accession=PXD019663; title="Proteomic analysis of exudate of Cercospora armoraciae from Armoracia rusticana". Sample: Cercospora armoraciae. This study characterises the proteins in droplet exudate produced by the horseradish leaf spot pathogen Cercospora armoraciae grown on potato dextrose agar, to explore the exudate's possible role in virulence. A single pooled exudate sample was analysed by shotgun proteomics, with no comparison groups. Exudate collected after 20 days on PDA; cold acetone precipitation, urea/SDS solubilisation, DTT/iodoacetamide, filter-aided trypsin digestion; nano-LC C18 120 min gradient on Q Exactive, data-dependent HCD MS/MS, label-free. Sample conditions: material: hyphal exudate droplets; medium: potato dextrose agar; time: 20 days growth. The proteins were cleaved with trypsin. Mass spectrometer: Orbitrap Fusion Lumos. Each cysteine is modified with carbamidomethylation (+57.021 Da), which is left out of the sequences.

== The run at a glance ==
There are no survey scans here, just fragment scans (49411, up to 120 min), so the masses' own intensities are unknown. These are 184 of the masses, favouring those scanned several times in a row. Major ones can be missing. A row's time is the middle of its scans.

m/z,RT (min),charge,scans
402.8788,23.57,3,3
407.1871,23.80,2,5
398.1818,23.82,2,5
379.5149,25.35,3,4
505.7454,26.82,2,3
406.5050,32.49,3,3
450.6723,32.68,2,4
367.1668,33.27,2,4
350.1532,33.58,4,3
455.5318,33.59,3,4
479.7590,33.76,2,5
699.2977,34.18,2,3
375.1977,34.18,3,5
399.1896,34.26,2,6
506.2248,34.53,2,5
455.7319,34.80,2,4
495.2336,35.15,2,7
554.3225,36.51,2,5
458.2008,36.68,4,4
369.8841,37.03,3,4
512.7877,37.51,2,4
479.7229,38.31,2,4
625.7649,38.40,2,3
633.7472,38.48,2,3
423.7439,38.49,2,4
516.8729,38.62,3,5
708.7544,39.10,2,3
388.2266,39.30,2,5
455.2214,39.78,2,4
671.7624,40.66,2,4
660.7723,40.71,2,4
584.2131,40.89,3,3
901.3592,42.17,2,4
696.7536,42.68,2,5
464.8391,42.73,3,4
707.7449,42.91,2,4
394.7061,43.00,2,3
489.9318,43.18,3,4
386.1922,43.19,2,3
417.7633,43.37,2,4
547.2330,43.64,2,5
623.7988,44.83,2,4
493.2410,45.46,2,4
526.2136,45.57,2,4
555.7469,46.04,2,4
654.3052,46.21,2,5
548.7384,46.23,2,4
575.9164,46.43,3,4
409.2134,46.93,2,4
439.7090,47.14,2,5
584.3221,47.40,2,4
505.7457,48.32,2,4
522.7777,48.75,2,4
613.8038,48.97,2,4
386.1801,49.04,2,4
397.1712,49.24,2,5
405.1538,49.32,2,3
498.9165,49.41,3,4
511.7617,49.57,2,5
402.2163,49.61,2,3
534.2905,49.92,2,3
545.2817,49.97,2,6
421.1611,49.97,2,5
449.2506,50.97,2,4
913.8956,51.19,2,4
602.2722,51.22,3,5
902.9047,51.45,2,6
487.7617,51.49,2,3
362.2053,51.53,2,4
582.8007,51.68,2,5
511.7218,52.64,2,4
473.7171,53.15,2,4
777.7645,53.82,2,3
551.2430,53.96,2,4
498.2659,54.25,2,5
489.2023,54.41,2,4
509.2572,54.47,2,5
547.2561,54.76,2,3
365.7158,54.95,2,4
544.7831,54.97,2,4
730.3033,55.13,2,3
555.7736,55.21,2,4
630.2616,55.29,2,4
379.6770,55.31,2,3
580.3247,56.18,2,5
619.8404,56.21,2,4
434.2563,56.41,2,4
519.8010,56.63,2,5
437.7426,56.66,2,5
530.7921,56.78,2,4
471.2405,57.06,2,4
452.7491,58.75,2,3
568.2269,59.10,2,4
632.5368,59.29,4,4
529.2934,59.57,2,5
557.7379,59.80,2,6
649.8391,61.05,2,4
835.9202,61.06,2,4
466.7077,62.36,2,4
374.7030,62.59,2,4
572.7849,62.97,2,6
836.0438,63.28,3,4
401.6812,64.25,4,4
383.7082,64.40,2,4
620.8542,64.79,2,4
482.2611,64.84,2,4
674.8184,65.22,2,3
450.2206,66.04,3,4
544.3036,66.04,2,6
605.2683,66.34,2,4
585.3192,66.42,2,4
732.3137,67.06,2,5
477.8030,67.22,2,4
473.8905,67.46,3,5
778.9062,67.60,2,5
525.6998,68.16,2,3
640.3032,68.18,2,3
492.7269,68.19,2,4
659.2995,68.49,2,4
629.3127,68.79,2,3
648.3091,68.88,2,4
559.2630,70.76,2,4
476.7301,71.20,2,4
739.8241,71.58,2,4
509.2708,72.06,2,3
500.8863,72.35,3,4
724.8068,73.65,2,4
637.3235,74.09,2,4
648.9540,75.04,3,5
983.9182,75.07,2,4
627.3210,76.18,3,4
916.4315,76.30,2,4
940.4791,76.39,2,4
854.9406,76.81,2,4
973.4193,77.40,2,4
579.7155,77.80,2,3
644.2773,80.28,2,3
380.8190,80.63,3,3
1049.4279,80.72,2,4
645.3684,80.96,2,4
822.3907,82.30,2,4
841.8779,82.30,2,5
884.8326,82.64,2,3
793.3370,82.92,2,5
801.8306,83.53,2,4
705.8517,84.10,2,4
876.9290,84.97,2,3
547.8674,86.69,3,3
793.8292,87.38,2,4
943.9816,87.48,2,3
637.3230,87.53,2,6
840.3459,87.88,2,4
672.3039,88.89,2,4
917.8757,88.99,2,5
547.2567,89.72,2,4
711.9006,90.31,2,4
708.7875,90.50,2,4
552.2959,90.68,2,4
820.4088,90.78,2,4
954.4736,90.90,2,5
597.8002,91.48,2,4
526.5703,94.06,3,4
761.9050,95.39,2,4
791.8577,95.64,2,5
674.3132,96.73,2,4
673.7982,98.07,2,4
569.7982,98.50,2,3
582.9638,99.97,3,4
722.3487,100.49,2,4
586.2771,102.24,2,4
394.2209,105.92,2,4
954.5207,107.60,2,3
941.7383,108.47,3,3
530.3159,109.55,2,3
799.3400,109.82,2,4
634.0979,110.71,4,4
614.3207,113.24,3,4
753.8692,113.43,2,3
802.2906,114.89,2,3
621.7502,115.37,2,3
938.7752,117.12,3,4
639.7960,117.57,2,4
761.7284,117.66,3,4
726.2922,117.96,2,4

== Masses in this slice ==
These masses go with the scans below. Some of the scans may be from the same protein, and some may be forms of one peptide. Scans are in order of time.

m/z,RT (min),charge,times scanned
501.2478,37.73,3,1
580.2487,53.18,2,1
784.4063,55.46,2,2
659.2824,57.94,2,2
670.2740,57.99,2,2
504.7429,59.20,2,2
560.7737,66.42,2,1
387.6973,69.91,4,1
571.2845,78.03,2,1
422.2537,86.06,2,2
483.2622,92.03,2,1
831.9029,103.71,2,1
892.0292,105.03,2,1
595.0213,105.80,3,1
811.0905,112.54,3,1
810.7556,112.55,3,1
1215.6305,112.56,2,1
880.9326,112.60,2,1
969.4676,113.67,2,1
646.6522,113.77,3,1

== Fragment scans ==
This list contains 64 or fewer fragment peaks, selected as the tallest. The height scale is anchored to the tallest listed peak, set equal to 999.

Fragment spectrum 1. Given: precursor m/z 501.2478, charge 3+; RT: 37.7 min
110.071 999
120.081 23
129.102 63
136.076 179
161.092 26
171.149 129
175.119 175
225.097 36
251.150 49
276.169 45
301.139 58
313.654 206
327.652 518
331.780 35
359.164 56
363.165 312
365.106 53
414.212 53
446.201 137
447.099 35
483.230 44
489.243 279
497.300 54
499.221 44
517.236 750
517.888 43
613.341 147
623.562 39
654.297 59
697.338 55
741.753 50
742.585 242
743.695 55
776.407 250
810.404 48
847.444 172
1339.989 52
Rank 1: RSDSAHAYIHSTR as its M+1 isotope, 99%
Source protein: Glucose-methanol-choline oxidoreductase N-terminal domain-containing protein (CKM354_001161900, A0A9P3CYR5, Cercospora kikuchii)
Fragment matches: 110.071 = imm(H), 136.076 = imm(Y), 175.119 = y1, 225.097 = internal HS, 251.150 = internal IH, 276.169 = y2, 327.652 = b6^2, 359.164 = b3, 414.212 = internal YIH, 446.201 = b4, 483.230 = y4-NH3, 489.243 = a5, 499.221 = b5-H2O, 517.236 = b5, 613.341 = y5, 654.297 = b6, 776.407 = y6, 847.444 = y7

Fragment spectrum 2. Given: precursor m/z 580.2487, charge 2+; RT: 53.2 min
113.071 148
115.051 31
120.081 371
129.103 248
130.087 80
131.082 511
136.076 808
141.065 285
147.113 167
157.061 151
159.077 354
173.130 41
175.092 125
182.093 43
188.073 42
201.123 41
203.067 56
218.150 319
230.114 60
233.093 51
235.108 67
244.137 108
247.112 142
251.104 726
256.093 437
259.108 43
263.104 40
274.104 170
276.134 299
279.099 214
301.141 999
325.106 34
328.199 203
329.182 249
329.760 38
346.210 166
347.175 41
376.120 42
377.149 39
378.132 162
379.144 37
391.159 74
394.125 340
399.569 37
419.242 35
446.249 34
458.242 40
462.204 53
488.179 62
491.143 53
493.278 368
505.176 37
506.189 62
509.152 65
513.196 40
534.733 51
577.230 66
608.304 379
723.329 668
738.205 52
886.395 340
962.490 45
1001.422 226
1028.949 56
Rank 1: ASDYDDFQAK, 99%
Source protein: Glucose-methanol-choline oxidoreductase N-terminal domain-containing protein (CKM354_001161900, A0A9P3CYR5, Cercospora kikuchii)
Fragment matches: 120.081 = imm(F), 129.103 = y1-H2O, 130.087 = y1-NH3, 131.082 = a2, 136.076 = imm(Y), 141.065 = b2-H2O, 147.113 = y1, 159.077 = b2, 201.123 = y2-NH3, 203.067 = internal SD, 218.150 = y2, 235.108 = internal DF-CO, 251.104 = internal DY-CO, 256.093 = b3-H2O, 263.104 = internal DF, 274.104 = b3, 276.134 = internal FQ, 279.099 = internal DY, 328.199 = y3-H2O, 329.182 = y3-NH3, 346.210 = y3, 347.175 = internal FQA, 378.132 = internal DDF, 391.159 = internal DFQ, 394.125 = internal DYD, 493.278 = y4, 506.189 = internal DDFQ, 509.152 = internal DYDD, 608.304 = y5, 723.329 = y6, 886.395 = y7, 1001.422 = y8

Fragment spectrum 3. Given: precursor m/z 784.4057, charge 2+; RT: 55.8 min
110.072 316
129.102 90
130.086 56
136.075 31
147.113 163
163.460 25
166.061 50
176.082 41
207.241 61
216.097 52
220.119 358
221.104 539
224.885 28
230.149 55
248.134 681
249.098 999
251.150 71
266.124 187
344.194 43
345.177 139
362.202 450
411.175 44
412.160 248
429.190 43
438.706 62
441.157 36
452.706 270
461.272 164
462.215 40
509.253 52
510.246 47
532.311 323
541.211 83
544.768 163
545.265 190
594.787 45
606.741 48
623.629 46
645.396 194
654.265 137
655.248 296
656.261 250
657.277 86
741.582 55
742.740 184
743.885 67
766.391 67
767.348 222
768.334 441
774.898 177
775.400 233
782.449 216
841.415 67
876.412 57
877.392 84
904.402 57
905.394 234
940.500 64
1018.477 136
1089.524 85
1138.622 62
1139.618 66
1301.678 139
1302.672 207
Rank 1: QHYENLHLAVNTK as its M+1 isotope, 99%
Source protein: Glucose-methanol-choline oxidoreductase N-terminal domain-containing protein (CKM354_001161900, A0A9P3CYR5, Cercospora kikuchii)
Fragment matches: 110.072 = imm(H), 129.102 = y1-H2O, 130.086 = y1-NH3, 136.075 = imm(Y), 147.113 = y1, 216.097 = internal NT, 230.149 = y2-H2O, 249.098 = b2-NH3, 251.150 = internal LH, 266.124 = b2, 344.194 = y3-H2O, 345.177 = y3-NH3, 362.202 = y3, 411.175 = b3-H2O, 412.160 = b3-NH3, 429.190 = b3, 452.706 = b7-H2O^2, 461.272 = y4, 509.253 = b8-H2O^2, 532.311 = y5, 541.211 = b4-NH3, 544.768 = b9-H2O^2, 545.265 = b9-NH3^2, 594.787 = b10-NH3^2, 645.396 = y6, 654.265 = b5-H2O, 655.248 = b5-NH3, 767.348 = b6-H2O, 768.334 = b6-NH3, 774.898 = parent-H2O^2, 775.400 = parent-NH3^2, 782.449 = y7, 904.402 = b7-H2O, 905.394 = b7-NH3, 1018.477 = b8-NH3, 1089.524 = b9-NH3, 1138.622 = y10, 1139.618 = y10 M+1, 1301.678 = y11, 1302.672 = y11 M+1

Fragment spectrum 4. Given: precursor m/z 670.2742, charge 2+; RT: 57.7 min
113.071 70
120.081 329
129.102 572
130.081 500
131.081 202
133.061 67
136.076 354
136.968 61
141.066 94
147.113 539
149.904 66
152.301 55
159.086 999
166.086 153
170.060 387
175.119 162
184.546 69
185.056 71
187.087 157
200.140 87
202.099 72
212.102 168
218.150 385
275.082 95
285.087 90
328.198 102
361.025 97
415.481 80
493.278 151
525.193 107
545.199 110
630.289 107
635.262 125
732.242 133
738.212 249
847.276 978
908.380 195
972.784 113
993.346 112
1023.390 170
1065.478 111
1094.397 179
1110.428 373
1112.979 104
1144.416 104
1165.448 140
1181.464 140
Against scan 2, the neutral mass is about 180.05 Da heavier. Shared peaks include scan 2's y1, y2 and y4. Moved by the same mass: that scan's y8 to 1181.464 (y10 here).
Rank 1: ASASDYDDFQAK with a sodium ion in place of a proton (+21.982 Da) (unlocalised), 90%
Source protein: Glucose-methanol-choline oxidoreductase N-terminal domain-containing protein (CKM354_001161900, A0A9P3CYR5, Cercospora kikuchii)
Fragment matches: 120.081 = imm(F), 129.102 = y1-H2O, 131.081 = a2, 136.076 = imm(Y), 141.066 = b2-H2O, 147.113 = y1, 200.140 = y2-H2O, 212.102 = b3-H2O, 218.150 = y2, 285.087 = internal D[Cation:Na]F, 328.198 = y3-H2O, 493.278 = y4, 630.289 = y5, 847.276 = b8, 908.380 = y7, 1023.390 = y8, 1110.428 = y9, 1181.464 = y10

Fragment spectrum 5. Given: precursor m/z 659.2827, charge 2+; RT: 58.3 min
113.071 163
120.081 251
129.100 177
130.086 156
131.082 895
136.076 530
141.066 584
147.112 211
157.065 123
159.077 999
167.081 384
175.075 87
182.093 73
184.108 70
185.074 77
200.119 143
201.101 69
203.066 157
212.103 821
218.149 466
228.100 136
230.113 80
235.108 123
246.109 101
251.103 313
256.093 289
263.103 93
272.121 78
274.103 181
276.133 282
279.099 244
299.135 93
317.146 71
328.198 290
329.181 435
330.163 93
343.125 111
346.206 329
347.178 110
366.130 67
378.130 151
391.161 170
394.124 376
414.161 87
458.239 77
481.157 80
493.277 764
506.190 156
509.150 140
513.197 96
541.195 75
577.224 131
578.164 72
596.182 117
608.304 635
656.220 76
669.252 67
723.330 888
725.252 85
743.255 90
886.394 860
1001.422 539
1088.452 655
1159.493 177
Compared with scan 4, this peptide measures about 21.98 Da lighter. Shared peaks include that scan's y1, y2 and y4. Shifted by that mass: scan 4's y5 to 608.304, y7 to 886.394, y8 to 1001.422, y9 to 1088.452, y10 to 1159.493.
Rank 1: ASASDYDDFQAK, 99%
Source protein: Glucose-methanol-choline oxidoreductase N-terminal domain-containing protein (CKM354_001161900, A0A9P3CYR5, Cercospora kikuchii)
Fragment matches: 120.081 = imm(F), 129.100 = y1-H2O, 130.086 = y1-NH3, 131.082 = a2, 136.076 = imm(Y), 141.066 = b2-H2O, 147.112 = y1, 159.077 = b2, 203.066 = internal SD, 212.103 = b3-H2O, 218.149 = y2, 228.100 = internal SAS-H2O, 230.113 = b3, 235.108 = internal DF-CO, 246.109 = internal SAS, 251.103 = internal DY-CO, 256.093 = internal ASD-H2O, 263.103 = internal DF, 274.103 = internal ASD, 276.133 = internal FQ, 279.099 = internal DY, 299.135 = b4-H2O, 317.146 = b4, 328.198 = y3-H2O, 329.181 = y3-NH3, 346.206 = y3, 366.130 = internal SDY, 378.130 = internal DDF, 391.161 = internal DFQ, 394.124 = internal DYD, 414.161 = b5-H2O, 481.157 = internal SDYD, 493.277 = y4, 506.190 = internal DDFQ, 509.150 = internal DYDD, 541.195 = internal YDDF, 577.224 = b6-H2O, 608.304 = y5, 723.330 = y6, 886.394 = y7, 1001.422 = y8, 1088.452 = y9, 1159.493 = y10

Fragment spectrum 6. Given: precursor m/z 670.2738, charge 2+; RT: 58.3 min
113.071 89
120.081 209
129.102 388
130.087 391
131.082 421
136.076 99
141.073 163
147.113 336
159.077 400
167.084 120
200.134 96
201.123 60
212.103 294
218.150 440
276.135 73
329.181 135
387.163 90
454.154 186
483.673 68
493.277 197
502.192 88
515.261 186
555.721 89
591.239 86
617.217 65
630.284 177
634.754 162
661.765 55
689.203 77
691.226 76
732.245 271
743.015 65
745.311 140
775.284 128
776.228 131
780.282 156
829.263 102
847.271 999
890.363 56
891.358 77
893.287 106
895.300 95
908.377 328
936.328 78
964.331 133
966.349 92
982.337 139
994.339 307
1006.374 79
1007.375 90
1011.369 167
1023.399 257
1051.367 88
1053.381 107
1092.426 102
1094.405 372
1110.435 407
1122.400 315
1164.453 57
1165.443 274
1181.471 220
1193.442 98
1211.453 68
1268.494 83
Same precursor as scan 4. A modification may sit on another residue here, which would move the fragments between the two sites. The peaks in common include that scan's b8, y1, y2, y4, y8, y9 and y10.
Rank 1: ASASDYDDFQAK, carrying a sodium ion in place of a proton (+21.982 Da) at an undetermined site, 90%
Source protein: Glucose-methanol-choline oxidoreductase N-terminal domain-containing protein (CKM354_001161900, A0A9P3CYR5, Cercospora kikuchii)
Fragment matches: 120.081 = imm(F), 129.102 = y1-H2O, 130.087 = y1-NH3, 131.082 = a2, 136.076 = imm(Y), 147.113 = y1, 159.077 = b2, 201.123 = y2-NH3, 212.103 = b3-H2O, 218.150 = y2, 276.135 = internal FQ, 329.181 = y3-NH3, 454.154 = b5, 493.277 = y4, 555.721 = y9^2, 591.239 = y10^2, 617.217 = b6, 634.754 = y11^2, 661.765 = parent-NH3^2, 732.245 = b7, 829.263 = b8-H2O, 847.271 = b8, 966.349 = a9, 994.339 = b9, 1006.374 = y8-NH3, 1007.375 = y8-NH3 M+1, 1023.399 = y8, 1092.426 = y9-H2O, 1094.405 = a10, 1110.435 = y9, 1122.400 = b10, 1164.453 = y10-NH3, 1165.443 = a11, 1181.471 = y10, 1193.442 = b11, 1268.494 = y11

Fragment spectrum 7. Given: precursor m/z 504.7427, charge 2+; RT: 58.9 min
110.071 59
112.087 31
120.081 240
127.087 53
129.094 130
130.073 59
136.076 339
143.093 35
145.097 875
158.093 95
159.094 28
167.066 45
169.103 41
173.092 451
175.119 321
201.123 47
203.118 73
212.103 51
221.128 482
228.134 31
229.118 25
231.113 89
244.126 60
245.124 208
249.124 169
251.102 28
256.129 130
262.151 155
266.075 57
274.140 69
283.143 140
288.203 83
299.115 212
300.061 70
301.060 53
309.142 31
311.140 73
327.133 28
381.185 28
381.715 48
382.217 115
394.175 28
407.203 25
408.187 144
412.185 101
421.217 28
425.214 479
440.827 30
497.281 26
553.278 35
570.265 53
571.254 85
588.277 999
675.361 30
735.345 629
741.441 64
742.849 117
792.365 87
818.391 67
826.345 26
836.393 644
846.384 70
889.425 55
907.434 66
Rank 1: TATFYYSR, 99%
Source protein: Glucose-methanol-choline oxidoreductase N-terminal domain-containing protein (CKM354_001161900, A0A9P3CYR5, Cercospora kikuchii)
Fragment matches: 112.087 = imm(R-NH3), 120.081 = imm(F), 136.076 = imm(Y), 145.097 = a2, 158.093 = y1-NH3, 159.094 = y1-NH3 M+1, 173.092 = b2, 175.119 = y1, 221.128 = internal TF-CO, 231.113 = internal TF-H2O, 245.124 = y2-NH3, 249.124 = internal TF, 251.102 = internal YS, 256.129 = b3-H2O, 262.151 = y2, 274.140 = b3, 283.143 = internal FY-CO, 311.140 = internal FY, 327.133 = internal YY, 394.175 = internal TFY-H2O, 407.203 = y3-H2O, 408.187 = y3-NH3, 412.185 = internal TFY, 425.214 = y3, 570.265 = y4-H2O, 571.254 = y4-NH3, 588.277 = y4, 735.345 = y5, 836.393 = y6, 889.425 = y7-H2O, 907.434 = y7

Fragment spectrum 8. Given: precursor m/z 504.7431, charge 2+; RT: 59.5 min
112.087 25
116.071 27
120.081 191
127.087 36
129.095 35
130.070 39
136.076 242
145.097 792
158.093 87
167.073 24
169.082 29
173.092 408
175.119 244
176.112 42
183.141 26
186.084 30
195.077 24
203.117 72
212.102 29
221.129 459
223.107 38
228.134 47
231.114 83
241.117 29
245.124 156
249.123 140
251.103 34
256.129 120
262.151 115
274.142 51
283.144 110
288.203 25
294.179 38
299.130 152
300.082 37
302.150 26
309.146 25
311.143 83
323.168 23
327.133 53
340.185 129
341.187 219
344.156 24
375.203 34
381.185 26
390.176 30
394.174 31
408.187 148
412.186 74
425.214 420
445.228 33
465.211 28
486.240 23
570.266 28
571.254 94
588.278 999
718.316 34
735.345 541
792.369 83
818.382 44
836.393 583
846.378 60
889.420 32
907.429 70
The same precursor as scan 7. Shared peaks include that scan's b3, y1, y2, y3, y4, y5, y6 and y7.
Rank 1: TATFYYSR, 99%
Source protein: Glucose-methanol-choline oxidoreductase N-terminal domain-containing protein (CKM354_001161900, A0A9P3CYR5, Cercospora kikuchii)
Fragment matches: 112.087 = imm(R-NH3), 120.081 = imm(F), 136.076 = imm(Y), 145.097 = a2, 158.093 = y1-NH3, 173.092 = b2, 175.119 = y1, 221.129 = internal TF-CO, 223.107 = internal YS-CO, 231.114 = internal TF-H2O, 245.124 = y2-NH3, 249.123 = internal TF, 251.103 = internal YS, 256.129 = b3-H2O, 262.151 = y2, 274.142 = b3, 327.133 = internal YY, 394.174 = internal TFY-H2O, 408.187 = y3-NH3, 412.186 = internal TFY, 425.214 = y3, 570.266 = y4-H2O, 571.254 = y4-NH3, 588.278 = y4, 718.316 = y5-NH3, 735.345 = y5, 818.382 = y6-H2O, 836.393 = y6, 889.420 = y7-H2O, 907.429 = y7

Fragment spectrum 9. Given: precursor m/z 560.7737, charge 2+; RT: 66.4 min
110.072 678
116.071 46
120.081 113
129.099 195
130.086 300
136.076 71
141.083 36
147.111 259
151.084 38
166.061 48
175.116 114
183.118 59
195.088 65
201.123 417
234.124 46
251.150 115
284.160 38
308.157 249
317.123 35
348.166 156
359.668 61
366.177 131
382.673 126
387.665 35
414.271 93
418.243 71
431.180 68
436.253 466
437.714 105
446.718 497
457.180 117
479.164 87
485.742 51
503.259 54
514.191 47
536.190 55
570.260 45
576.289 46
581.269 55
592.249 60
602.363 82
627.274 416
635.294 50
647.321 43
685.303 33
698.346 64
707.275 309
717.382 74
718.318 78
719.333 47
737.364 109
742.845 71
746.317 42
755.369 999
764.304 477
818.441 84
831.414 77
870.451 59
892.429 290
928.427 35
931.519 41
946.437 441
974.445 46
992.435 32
Rank 1: DLHGFDGPIK with a sodium ion in place of a proton (+21.982 Da); the site is not settled, 90%
Source protein: Glucose-methanol-choline oxidoreductase N-terminal domain-containing protein (CKM354_001161900, A0A9P3CYR5, Cercospora kikuchii)
Fragment matches: 110.072 = imm(H), 120.081 = imm(F), 130.086 = y1-NH3, 147.111 = y1, 195.088 = internal HG, 201.123 = a2, 251.150 = internal LH, 348.166 = b3-H2O, 366.177 = b3, 414.271 = y4, 431.180 = b8^2, 437.714 = y8-H2O^2, 446.718 = y8^2, 479.164 = internal HGFD[Cation:Na], 503.259 = y9^2, 698.346 = y6, 707.275 = b6, 737.364 = y7-H2O, 755.369 = y7, 764.304 = b7, 892.429 = y8

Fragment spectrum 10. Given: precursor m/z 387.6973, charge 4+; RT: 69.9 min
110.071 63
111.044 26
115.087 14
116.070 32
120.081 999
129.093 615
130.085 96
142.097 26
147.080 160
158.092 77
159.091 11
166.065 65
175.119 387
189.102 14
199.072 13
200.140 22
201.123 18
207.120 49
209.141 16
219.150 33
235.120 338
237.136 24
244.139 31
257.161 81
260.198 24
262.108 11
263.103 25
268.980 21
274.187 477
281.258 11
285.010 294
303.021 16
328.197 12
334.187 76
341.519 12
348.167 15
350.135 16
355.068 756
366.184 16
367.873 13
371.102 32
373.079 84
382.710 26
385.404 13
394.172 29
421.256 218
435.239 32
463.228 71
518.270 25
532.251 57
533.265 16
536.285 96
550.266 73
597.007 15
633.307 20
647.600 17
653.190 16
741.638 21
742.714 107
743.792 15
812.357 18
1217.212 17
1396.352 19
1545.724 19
Rank 1: AKPHVESFDDFVR as its M+1 isotope, 90%
Source protein: Glucose-methanol-choline oxidoreductase N-terminal domain-containing protein (CKM354_001161900, A0A9P3CYR5, Cercospora kikuchii)
Fragment matches: 110.071 = imm(H), 120.081 = imm(F), 158.092 = y1-NH3, 175.119 = y1, 200.140 = b2, 209.141 = internal HV-CO, 235.120 = internal PH, 237.136 = internal HV, 257.161 = y2-NH3, 263.103 = internal FD, 274.187 = y2, 334.187 = internal PHV, 350.135 = internal SFD, 421.256 = y3, 463.228 = internal PHVE, 518.270 = y4-H2O, 536.285 = y4, 550.266 = internal PHVES, 633.307 = y5-H2O

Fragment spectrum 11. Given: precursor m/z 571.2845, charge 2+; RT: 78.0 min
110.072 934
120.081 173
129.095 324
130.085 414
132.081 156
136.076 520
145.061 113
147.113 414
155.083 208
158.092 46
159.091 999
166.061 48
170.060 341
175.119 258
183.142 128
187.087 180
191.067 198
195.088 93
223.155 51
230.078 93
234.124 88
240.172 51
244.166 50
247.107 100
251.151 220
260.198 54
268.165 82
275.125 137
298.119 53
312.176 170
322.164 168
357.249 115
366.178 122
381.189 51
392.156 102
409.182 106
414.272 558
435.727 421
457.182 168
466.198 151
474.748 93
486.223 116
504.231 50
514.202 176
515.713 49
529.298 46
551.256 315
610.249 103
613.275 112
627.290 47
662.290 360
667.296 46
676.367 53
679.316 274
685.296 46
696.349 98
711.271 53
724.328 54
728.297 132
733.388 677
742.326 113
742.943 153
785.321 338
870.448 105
Against scan 9, this peptide measures about 21.02 Da heavier. Recurring here: scan 9's y1 and y4. Moved by the same mass: that scan's b6 to 728.297, b7 to 785.321.
Rank 1: [Carbamyl]-DLHGFDGPIK, 70%
Source protein: Glucose-methanol-choline oxidoreductase N-terminal domain-containing protein (CKM354_001161900, A0A9P3CYR5, Cercospora kikuchii), if the peptide is right
Fragment matches: 110.072 = imm(H), 120.081 = imm(F), 130.085 = y1-NH3, 147.113 = y1, 260.198 = y2, 268.165 = internal GPI, 357.249 = y3, 381.189 = a3, 409.182 = b3, 414.272 = y4, 435.727 = y8^2, 457.182 = internal HGFD, 529.298 = y5, 613.275 = b5, 676.367 = y6, 728.297 = b6, 733.388 = y7, 785.321 = b7, 870.448 = y8

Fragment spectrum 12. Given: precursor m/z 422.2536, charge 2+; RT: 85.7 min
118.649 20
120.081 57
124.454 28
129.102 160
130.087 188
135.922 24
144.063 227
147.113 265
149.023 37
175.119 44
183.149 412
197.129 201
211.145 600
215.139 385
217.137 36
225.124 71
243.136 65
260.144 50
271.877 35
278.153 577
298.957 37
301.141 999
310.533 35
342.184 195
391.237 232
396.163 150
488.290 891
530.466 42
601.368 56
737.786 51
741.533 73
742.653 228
Rank 1: ELIPLMK, 98%
Source protein: Glucose-methanol-choline oxidoreductase N-terminal domain-containing protein (CKM354_001161900, A0A9P3CYR5, Cercospora kikuchii)
Fragment matches: 129.102 = y1-H2O, 130.087 = y1-NH3, 147.113 = y1, 183.149 = internal IP-CO, 211.145 = internal IP, 215.139 = a2, 225.124 = b2-H2O, 243.136 = b2, 260.144 = y2-H2O, 278.153 = y2, 342.184 = internal PLM, 391.237 = y3, 488.290 = y4, 601.368 = y5

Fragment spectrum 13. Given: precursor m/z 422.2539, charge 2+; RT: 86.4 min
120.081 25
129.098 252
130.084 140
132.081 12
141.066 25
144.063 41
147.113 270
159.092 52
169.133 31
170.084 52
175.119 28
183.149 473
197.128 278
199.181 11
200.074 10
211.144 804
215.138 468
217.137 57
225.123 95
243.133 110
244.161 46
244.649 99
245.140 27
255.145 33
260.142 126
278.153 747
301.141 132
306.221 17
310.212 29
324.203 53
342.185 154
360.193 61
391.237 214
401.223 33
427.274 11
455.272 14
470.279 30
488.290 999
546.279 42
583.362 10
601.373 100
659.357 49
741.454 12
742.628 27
The same precursor as scan 12. Recurring here: scan 12's b2, y1, y2, y3, y4 and y5.
Rank 1: ELIPLMK, 95%
Source protein: Glucose-methanol-choline oxidoreductase N-terminal domain-containing protein (CKM354_001161900, A0A9P3CYR5, Cercospora kikuchii)
Fragment matches: 147.113 = y1, 183.149 = internal IP-CO, 211.144 = internal IP, 215.138 = a2, 225.123 = b2-H2O, 243.133 = b2, 244.649 = y4^2, 260.142 = y2-H2O, 278.153 = y2, 342.185 = internal PLM, 391.237 = y3, 455.272 = internal IPLM, 470.279 = y4-H2O, 488.290 = y4, 601.373 = y5

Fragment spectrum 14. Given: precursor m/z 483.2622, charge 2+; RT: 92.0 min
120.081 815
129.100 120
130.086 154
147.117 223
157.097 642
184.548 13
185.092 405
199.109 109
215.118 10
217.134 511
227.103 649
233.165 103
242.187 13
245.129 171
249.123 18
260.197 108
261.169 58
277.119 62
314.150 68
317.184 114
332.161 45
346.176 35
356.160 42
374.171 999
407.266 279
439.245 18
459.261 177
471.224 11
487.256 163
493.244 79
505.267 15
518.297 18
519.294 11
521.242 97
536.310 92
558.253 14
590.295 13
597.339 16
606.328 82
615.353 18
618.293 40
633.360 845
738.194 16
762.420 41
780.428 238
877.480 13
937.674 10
Rank 1: SPFPEFIK as its M+1 isotope, 99%
Source protein: Glucose-methanol-choline oxidoreductase N-terminal domain-containing protein (CKM354_001161900, A0A9P3CYR5, Cercospora kikuchii)
Fragment matches: 120.081 = imm(F), 130.086 = y1-NH3, 157.097 = a2, 185.092 = b2, 199.109 = internal PE-CO, 217.134 = internal PF-CO, 227.103 = internal PE, 242.187 = y2-H2O, 245.129 = internal PF, 249.123 = internal EF-CO, 260.197 = y2, 277.119 = internal EF, 314.150 = b3-H2O, 317.184 = y5^2, 332.161 = b3, 356.160 = internal FPE-H2O, 374.171 = internal FPE, 407.266 = y3, 439.245 = y7^2, 471.224 = internal PFPE, 487.256 = internal PEFI, 518.297 = y4-H2O, 521.242 = internal FPEF, 536.310 = y4, 558.253 = b5, 615.353 = y5-H2O, 618.293 = internal PFPEF, 633.360 = y5, 762.420 = y6-H2O, 780.428 = y6, 877.480 = y7

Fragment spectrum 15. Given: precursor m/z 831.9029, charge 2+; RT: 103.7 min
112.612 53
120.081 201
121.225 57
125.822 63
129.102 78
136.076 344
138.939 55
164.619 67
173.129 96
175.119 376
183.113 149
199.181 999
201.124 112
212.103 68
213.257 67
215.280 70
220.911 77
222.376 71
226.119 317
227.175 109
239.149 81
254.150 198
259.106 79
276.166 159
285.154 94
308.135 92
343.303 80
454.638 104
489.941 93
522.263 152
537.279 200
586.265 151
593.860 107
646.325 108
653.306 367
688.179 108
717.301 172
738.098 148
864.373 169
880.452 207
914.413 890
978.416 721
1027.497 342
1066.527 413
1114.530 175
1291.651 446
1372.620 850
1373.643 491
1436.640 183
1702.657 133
Rank 1: ILGGGSSINFMM[Oxidation]YTR, 95%
Source protein: Glucose-methanol-choline oxidoreductase N-terminal domain-containing protein (CKM354_001161900, A0A9P3CYR5, Cercospora kikuchii)
Fragment matches: 120.081 = imm(F), 136.076 = imm(Y), 175.119 = y1, 199.181 = a2, 227.175 = b2, 259.106 = internal GGGS, 276.166 = y2, 285.154 = internal LGGG, 522.263 = y4-CH4SO, 586.265 = y4, 653.306 = y5-CH4SO, 717.301 = y5, 864.373 = y6, 914.413 = y7-CH4SO, 978.416 = y7, 1027.497 = y8-CH4SO, 1114.530 = y9-CH4SO, 1436.640 = y13

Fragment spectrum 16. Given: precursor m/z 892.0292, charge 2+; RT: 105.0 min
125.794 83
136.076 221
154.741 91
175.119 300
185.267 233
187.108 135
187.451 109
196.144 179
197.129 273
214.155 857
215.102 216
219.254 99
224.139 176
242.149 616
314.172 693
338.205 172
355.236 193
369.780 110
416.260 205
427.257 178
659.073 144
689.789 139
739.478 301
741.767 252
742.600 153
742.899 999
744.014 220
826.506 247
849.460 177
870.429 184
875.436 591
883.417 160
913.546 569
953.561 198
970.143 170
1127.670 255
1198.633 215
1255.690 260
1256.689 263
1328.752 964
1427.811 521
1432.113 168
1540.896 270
Rank 1: QIIVSGGTLSSPLILQR as its M+1 isotope, 99%
Source protein: Glucose-methanol-choline oxidoreductase N-terminal domain-containing protein (CKM354_001161900, A0A9P3CYR5, Cercospora kikuchii)
Fragment matches: 175.119 = y1, 187.108 = internal VS, 214.155 = a2, 224.139 = b2-H2O, 242.149 = b2, 338.205 = b3-NH3, 355.236 = b3, 416.260 = y3, 739.478 = y6, 826.506 = y7, 913.546 = y8, 1127.670 = y10, 1328.752 = y13, 1427.811 = y14, 1540.896 = y15

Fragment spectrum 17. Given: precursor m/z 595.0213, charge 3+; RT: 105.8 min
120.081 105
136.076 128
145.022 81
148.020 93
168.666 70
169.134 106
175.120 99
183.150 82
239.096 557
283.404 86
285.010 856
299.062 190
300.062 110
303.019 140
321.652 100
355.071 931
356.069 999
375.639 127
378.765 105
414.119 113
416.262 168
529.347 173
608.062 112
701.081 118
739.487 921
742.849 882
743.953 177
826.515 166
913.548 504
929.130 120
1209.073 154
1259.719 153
Rank 1: QIIVSGGTLSSPLILQR as its M+1 isotope, 90%
Source protein: Glucose-methanol-choline oxidoreductase N-terminal domain-containing protein (CKM354_001161900, A0A9P3CYR5, Cercospora kikuchii)
Fragment matches: 175.120 = y1, 416.262 = y3, 529.347 = y4, 739.487 = y6, 826.515 = y7, 913.548 = y8

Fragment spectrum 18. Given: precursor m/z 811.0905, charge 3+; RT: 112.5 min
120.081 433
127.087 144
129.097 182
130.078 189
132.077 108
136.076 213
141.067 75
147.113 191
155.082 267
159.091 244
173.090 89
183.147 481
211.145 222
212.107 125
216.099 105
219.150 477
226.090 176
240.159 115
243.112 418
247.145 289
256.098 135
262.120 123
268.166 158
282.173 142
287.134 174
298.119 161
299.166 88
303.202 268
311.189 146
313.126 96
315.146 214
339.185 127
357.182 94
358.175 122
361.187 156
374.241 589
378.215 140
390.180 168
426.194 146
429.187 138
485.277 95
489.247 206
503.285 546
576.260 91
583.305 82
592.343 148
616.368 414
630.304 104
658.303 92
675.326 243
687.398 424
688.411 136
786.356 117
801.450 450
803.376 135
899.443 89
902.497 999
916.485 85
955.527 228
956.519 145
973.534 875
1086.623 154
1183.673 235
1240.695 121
Rank 1: VFNQWQLDGTGPLATNAIEAGVK as its M+2 isotope, 99%
Source protein: Glucose-methanol-choline oxidoreductase N-terminal domain-containing protein (CKM354_001161900, A0A9P3CYR5, Cercospora kikuchii)
Fragment matches: 120.081 = imm(F), 127.087 = internal GP-CO, 147.113 = y1, 155.082 = internal GP, 159.091 = imm(W), 211.145 = internal PL, 216.099 = internal TN, 219.150 = a2, 247.145 = b2, 262.120 = internal FN, 268.166 = internal GPL, 287.134 = internal ATN, 303.202 = y3, 315.146 = internal QW, 358.175 = internal ATNA, 361.187 = b3, 374.241 = y4, 390.180 = internal FNQ, 429.187 = internal NQW, 485.277 = y5-H2O, 489.247 = b4, 503.285 = y5, 576.260 = internal FNQW, 592.343 = y12^2, 616.368 = y6, 658.303 = b5-NH3, 675.326 = b5, 786.356 = b6-NH3, 801.450 = y8, 899.443 = b7-NH3, 902.497 = y9, 955.527 = y10-H2O, 973.534 = y10, 1086.623 = y11, 1183.673 = y12, 1240.695 = y13

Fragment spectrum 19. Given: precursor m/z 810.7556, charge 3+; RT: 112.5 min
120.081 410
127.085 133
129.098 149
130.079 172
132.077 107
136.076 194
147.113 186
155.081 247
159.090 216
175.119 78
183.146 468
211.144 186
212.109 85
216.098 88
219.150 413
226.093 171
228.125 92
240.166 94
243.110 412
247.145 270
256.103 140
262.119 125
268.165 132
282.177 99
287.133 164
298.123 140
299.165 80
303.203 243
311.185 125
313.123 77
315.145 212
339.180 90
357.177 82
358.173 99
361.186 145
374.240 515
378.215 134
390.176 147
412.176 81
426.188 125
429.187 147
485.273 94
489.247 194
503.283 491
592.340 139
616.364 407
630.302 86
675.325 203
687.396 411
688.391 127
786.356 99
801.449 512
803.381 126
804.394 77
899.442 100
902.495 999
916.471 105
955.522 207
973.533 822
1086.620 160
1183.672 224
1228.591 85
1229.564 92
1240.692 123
Rank 1: VFNQWQLDGTGPLATNAIEAGVK as its M+1 isotope, 99%
Source protein: Glucose-methanol-choline oxidoreductase N-terminal domain-containing protein (CKM354_001161900, A0A9P3CYR5, Cercospora kikuchii)
Fragment matches: 120.081 = imm(F), 127.085 = internal GP-CO, 147.113 = y1, 155.081 = internal GP, 159.090 = imm(W), 211.144 = internal PL, 216.098 = internal TN, 219.150 = a2, 243.110 = internal NQ, 247.145 = b2, 262.119 = internal FN, 268.165 = internal GPL, 287.133 = internal ATN, 303.203 = y3, 315.145 = internal QW, 357.177 = internal QLD, 358.173 = internal ATNA, 361.186 = b3, 374.240 = y4, 390.176 = internal FNQ, 429.187 = internal NQW, 485.273 = y5-H2O, 489.247 = b4, 503.283 = y5, 592.340 = y12^2, 616.364 = y6, 675.325 = b5, 687.396 = y7, 786.356 = b6-NH3, 801.449 = y8, 803.381 = b6, 899.442 = b7-NH3, 902.495 = y9, 916.471 = b7, 955.522 = y10-H2O, 973.533 = y10, 1086.620 = y11, 1183.672 = y12, 1228.591 = b11-H2O, 1229.564 = b11-NH3, 1240.692 = y13

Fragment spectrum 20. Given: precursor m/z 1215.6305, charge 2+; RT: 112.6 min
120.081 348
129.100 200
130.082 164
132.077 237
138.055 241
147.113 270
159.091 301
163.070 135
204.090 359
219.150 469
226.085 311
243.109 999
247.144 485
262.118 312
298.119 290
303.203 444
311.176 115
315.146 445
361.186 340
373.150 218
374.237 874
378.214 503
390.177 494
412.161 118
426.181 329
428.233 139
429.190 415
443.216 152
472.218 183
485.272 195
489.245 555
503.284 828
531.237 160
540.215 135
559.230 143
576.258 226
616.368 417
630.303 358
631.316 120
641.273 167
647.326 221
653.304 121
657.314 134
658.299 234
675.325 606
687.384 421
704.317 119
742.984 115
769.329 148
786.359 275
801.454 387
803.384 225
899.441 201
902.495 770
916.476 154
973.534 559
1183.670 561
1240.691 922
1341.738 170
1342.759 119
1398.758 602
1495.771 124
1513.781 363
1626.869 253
Rank 1: VFNQWQLDGTGPLATNAIEAGVK as its M+1 isotope, 99%
Source protein: Glucose-methanol-choline oxidoreductase N-terminal domain-containing protein (CKM354_001161900, A0A9P3CYR5, Cercospora kikuchii)
Fragment matches: 120.081 = imm(F), 147.113 = y1, 159.091 = imm(W), 219.150 = a2, 243.109 = internal NQ, 247.144 = b2, 262.118 = internal FN, 303.203 = y3, 315.146 = internal QW, 361.186 = b3, 374.237 = y4, 390.177 = internal FNQ, 428.233 = internal WQL, 429.190 = internal NQW, 472.218 = b4-NH3, 485.272 = y5-H2O, 489.245 = b4, 503.284 = y5, 576.258 = internal FNQW, 616.368 = y6, 657.314 = b5-H2O, 658.299 = b5-NH3, 675.325 = b5, 786.359 = b6-NH3, 801.454 = y8, 803.384 = b6, 899.441 = b7-NH3, 902.495 = y9, 916.476 = b7, 973.534 = y10, 1183.670 = y12, 1240.691 = y13, 1341.738 = y14, 1398.758 = y15, 1495.771 = y16-H2O, 1513.781 = y16, 1626.869 = y17

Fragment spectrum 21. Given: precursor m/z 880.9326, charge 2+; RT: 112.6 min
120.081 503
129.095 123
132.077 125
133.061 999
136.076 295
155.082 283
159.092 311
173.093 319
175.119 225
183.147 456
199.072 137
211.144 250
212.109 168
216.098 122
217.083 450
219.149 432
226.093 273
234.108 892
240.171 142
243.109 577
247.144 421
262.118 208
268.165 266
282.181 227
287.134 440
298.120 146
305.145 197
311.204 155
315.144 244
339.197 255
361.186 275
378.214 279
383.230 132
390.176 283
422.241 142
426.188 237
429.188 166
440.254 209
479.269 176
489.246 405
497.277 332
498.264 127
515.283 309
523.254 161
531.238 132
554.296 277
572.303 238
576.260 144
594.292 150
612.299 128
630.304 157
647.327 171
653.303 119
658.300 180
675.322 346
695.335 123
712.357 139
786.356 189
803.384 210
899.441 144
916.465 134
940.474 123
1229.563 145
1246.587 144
Rank 1: VFNQWQLDGTGPLATN, 99%
Source protein: Glucose-methanol-choline oxidoreductase N-terminal domain-containing protein (CKM354_001161900, A0A9P3CYR5, Cercospora kikuchii)
Fragment matches: 120.081 = imm(F), 133.061 = y1, 155.082 = internal GP, 159.092 = imm(W), 173.093 = internal AT, 183.147 = internal PL-CO, 211.144 = internal PL, 216.098 = y2-H2O, 217.083 = y2-NH3, 219.149 = a2, 234.108 = y2, 243.109 = internal NQ, 247.144 = b2, 262.118 = internal FN, 268.165 = internal GPL, 282.181 = internal PLA, 287.134 = y3-H2O, 305.145 = y3, 315.144 = internal QW, 361.186 = b3, 383.230 = internal PLAT, 390.176 = internal FNQ, 429.188 = internal NQW, 489.246 = b4, 497.277 = y5-H2O, 515.283 = y5, 554.296 = y6-H2O, 572.303 = y6, 576.260 = internal FNQW, 647.327 = a5, 658.300 = b5-NH3, 675.322 = b5, 712.357 = y8-H2O, 786.356 = b6-NH3, 803.384 = b6, 899.441 = b7-NH3, 916.465 = b7, 940.474 = y10-H2O, 1229.563 = b11-NH3, 1246.587 = b11

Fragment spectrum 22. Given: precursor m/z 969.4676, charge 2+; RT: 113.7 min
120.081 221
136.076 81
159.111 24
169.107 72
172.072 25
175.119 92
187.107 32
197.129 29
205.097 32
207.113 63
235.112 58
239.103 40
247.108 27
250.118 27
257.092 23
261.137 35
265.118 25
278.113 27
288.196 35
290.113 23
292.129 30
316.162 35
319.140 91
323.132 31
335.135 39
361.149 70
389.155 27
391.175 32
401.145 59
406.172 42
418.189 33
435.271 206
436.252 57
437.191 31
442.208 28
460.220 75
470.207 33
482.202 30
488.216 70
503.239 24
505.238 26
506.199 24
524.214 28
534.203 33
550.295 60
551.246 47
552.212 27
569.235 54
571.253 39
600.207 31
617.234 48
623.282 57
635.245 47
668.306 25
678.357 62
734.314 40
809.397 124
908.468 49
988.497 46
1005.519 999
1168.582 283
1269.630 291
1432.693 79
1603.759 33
Rank 1: VSFGNYTYPVMQDFLR as its M+1 isotope, 99%
Source protein: Glucose-methanol-choline oxidoreductase N-terminal domain-containing protein (CKM354_001161900, A0A9P3CYR5, Cercospora kikuchii)
Fragment matches: 120.081 = imm(F), 136.076 = imm(Y), 159.111 = a2, 172.072 = internal GN, 175.119 = y1, 187.107 = b2, 197.129 = internal PV, 205.097 = internal FG, 247.108 = internal YT-H2O, 250.118 = internal NY-CO, 265.118 = internal YT, 278.113 = internal NY, 292.129 = internal SFG, 316.162 = b3-H2O, 319.140 = internal FGN, 335.135 = internal GNY, 406.172 = internal SFGN, 435.271 = y3, 482.202 = internal FGNY, 488.216 = b5-NH3, 505.238 = b5, 550.295 = y4, 571.253 = internal PVMQD, 668.306 = b6, 678.357 = y5, 809.397 = y6, 908.468 = y7, 988.497 = y8-NH3, 1005.519 = y8, 1168.582 = y9, 1269.630 = y10, 1432.693 = y11, 1603.759 = y13

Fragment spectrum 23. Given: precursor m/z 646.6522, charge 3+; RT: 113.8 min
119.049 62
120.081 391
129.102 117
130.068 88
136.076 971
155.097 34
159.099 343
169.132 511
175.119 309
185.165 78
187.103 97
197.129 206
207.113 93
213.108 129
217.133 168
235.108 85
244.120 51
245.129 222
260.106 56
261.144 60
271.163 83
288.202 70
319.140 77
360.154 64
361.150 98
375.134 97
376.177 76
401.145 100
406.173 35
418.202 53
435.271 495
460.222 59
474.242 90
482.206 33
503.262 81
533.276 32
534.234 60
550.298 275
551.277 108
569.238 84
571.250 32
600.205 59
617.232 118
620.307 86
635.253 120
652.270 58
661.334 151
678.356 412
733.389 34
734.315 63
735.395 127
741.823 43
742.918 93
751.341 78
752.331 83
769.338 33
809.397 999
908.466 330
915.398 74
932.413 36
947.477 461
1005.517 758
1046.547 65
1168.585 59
Rank 1: VSFGNYTYPVMQDFLR as its M+1 isotope, 90%
Source protein: Glucose-methanol-choline oxidoreductase N-terminal domain-containing protein (CKM354_001161900, A0A9P3CYR5, Cercospora kikuchii)
Fragment matches: 120.081 = imm(F), 136.076 = imm(Y), 169.132 = internal PV-CO, 175.119 = y1, 197.129 = internal PV, 207.113 = internal SF-CO, 235.108 = internal SF, 260.106 = internal MQ, 288.202 = y2, 319.140 = internal FGN, 375.134 = internal MQD, 406.173 = internal SFGN, 435.271 = y3, 482.206 = internal FGNY, 503.262 = y8^2, 533.276 = y4-NH3, 550.298 = y4, 571.250 = internal PVMQD, 661.334 = y5-NH3, 678.356 = y5, 751.341 = b7-H2O, 752.331 = b7-NH3, 809.397 = y6, 908.466 = y7, 932.413 = b8, 1005.517 = y8, 1168.585 = y9

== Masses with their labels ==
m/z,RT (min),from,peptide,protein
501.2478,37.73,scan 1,RSDSAHAYIHSTR as its M+1 isotope,Glucose-methanol-choline oxidoreductase N-terminal domain-containing protein (A0A9P3CYR5)
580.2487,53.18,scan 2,ASDYDDFQAK,Glucose-methanol-choline oxidoreductase N-terminal domain-containing protein (A0A9P3CYR5)
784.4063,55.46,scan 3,QHYENLHLAVNTK as its M+1 isotope,Glucose-methanol-choline oxidoreductase N-terminal domain-containing protein (A0A9P3CYR5)
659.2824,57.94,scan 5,ASASDYDDFQAK,Glucose-methanol-choline oxidoreductase N-terminal domain-containing protein (A0A9P3CYR5)
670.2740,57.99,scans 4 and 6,ASASDYDDFQAK + a sodium ion in place of a proton (+21.982 Da) (site open),Glucose-methanol-choline oxidoreductase N-terminal domain-containing protein (A0A9P3CYR5)
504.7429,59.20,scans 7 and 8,TATFYYSR,Glucose-methanol-choline oxidoreductase N-terminal domain-containing protein (A0A9P3CYR5)
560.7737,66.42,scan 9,"DLHGFDGPIK and a sodium ion in place of a proton (+21.982 Da), position not fixed by the fragments",Glucose-methanol-choline oxidoreductase N-terminal domain-containing protein (A0A9P3CYR5)
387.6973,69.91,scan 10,AKPHVESFDDFVR as its M+1 isotope,Glucose-methanol-choline oxidoreductase N-terminal domain-containing protein (A0A9P3CYR5)
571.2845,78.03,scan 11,[Carbamyl]-DLHGFDGPIK (uncertain),"Glucose-methanol-choline oxidoreductase N-terminal domain-containing protein (A0A9P3CYR5), if the peptide is right"
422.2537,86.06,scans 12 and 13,ELIPLMK,Glucose-methanol-choline oxidoreductase N-terminal domain-containing protein (A0A9P3CYR5)
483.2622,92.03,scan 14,SPFPEFIK as its M+1 isotope,Glucose-methanol-choline oxidoreductase N-terminal domain-containing protein (A0A9P3CYR5)
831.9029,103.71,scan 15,ILGGGSSINFMM[Oxidation]YTR,Glucose-methanol-choline oxidoreductase N-terminal domain-containing protein (A0A9P3CYR5)
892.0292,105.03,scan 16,QIIVSGGTLSSPLILQR as its M+1 isotope,Glucose-methanol-choline oxidoreductase N-terminal domain-containing protein (A0A9P3CYR5)
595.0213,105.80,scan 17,QIIVSGGTLSSPLILQR as its M+1 isotope,Glucose-methanol-choline oxidoreductase N-terminal domain-containing protein (A0A9P3CYR5)
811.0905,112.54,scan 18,VFNQWQLDGTGPLATNAIEAGVK as its M+2 isotope,Glucose-methanol-choline oxidoreductase N-terminal domain-containing protein (A0A9P3CYR5)
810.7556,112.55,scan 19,VFNQWQLDGTGPLATNAIEAGVK as its M+1 isotope,Glucose-methanol-choline oxidoreductase N-terminal domain-containing protein (A0A9P3CYR5)
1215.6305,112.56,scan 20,VFNQWQLDGTGPLATNAIEAGVK as its M+1 isotope,Glucose-methanol-choline oxidoreductase N-terminal domain-containing protein (A0A9P3CYR5)
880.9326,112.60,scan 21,VFNQWQLDGTGPLATN,Glucose-methanol-choline oxidoreductase N-terminal domain-containing protein (A0A9P3CYR5)
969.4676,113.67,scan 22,VSFGNYTYPVMQDFLR as its M+1 isotope,Glucose-methanol-choline oxidoreductase N-terminal domain-containing protein (A0A9P3CYR5)
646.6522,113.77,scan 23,VSFGNYTYPVMQDFLR as its M+1 isotope,Glucose-methanol-choline oxidoreductase N-terminal domain-containing protein (A0A9P3CYR5)

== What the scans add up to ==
- Scans 1, 2, 3, 4, 5, 6, 7, 8, 9, 10, 12, 13, 14, 15, 16, 17, 18, 19, 20, 21, 22 and 23: 14 peptides of Glucose-methanol-choline oxidoreductase N-terminal domain-containing protein (CKM354_001161900, A0A9P3CYR5, Cercospora kikuchii). These scans cover residues 65-72, 89-115, 121-127, 140-165, 201-226, 263-279, 318-330, 339-361 and 375-382 of its 666 residues. Scan 11 may belong here too.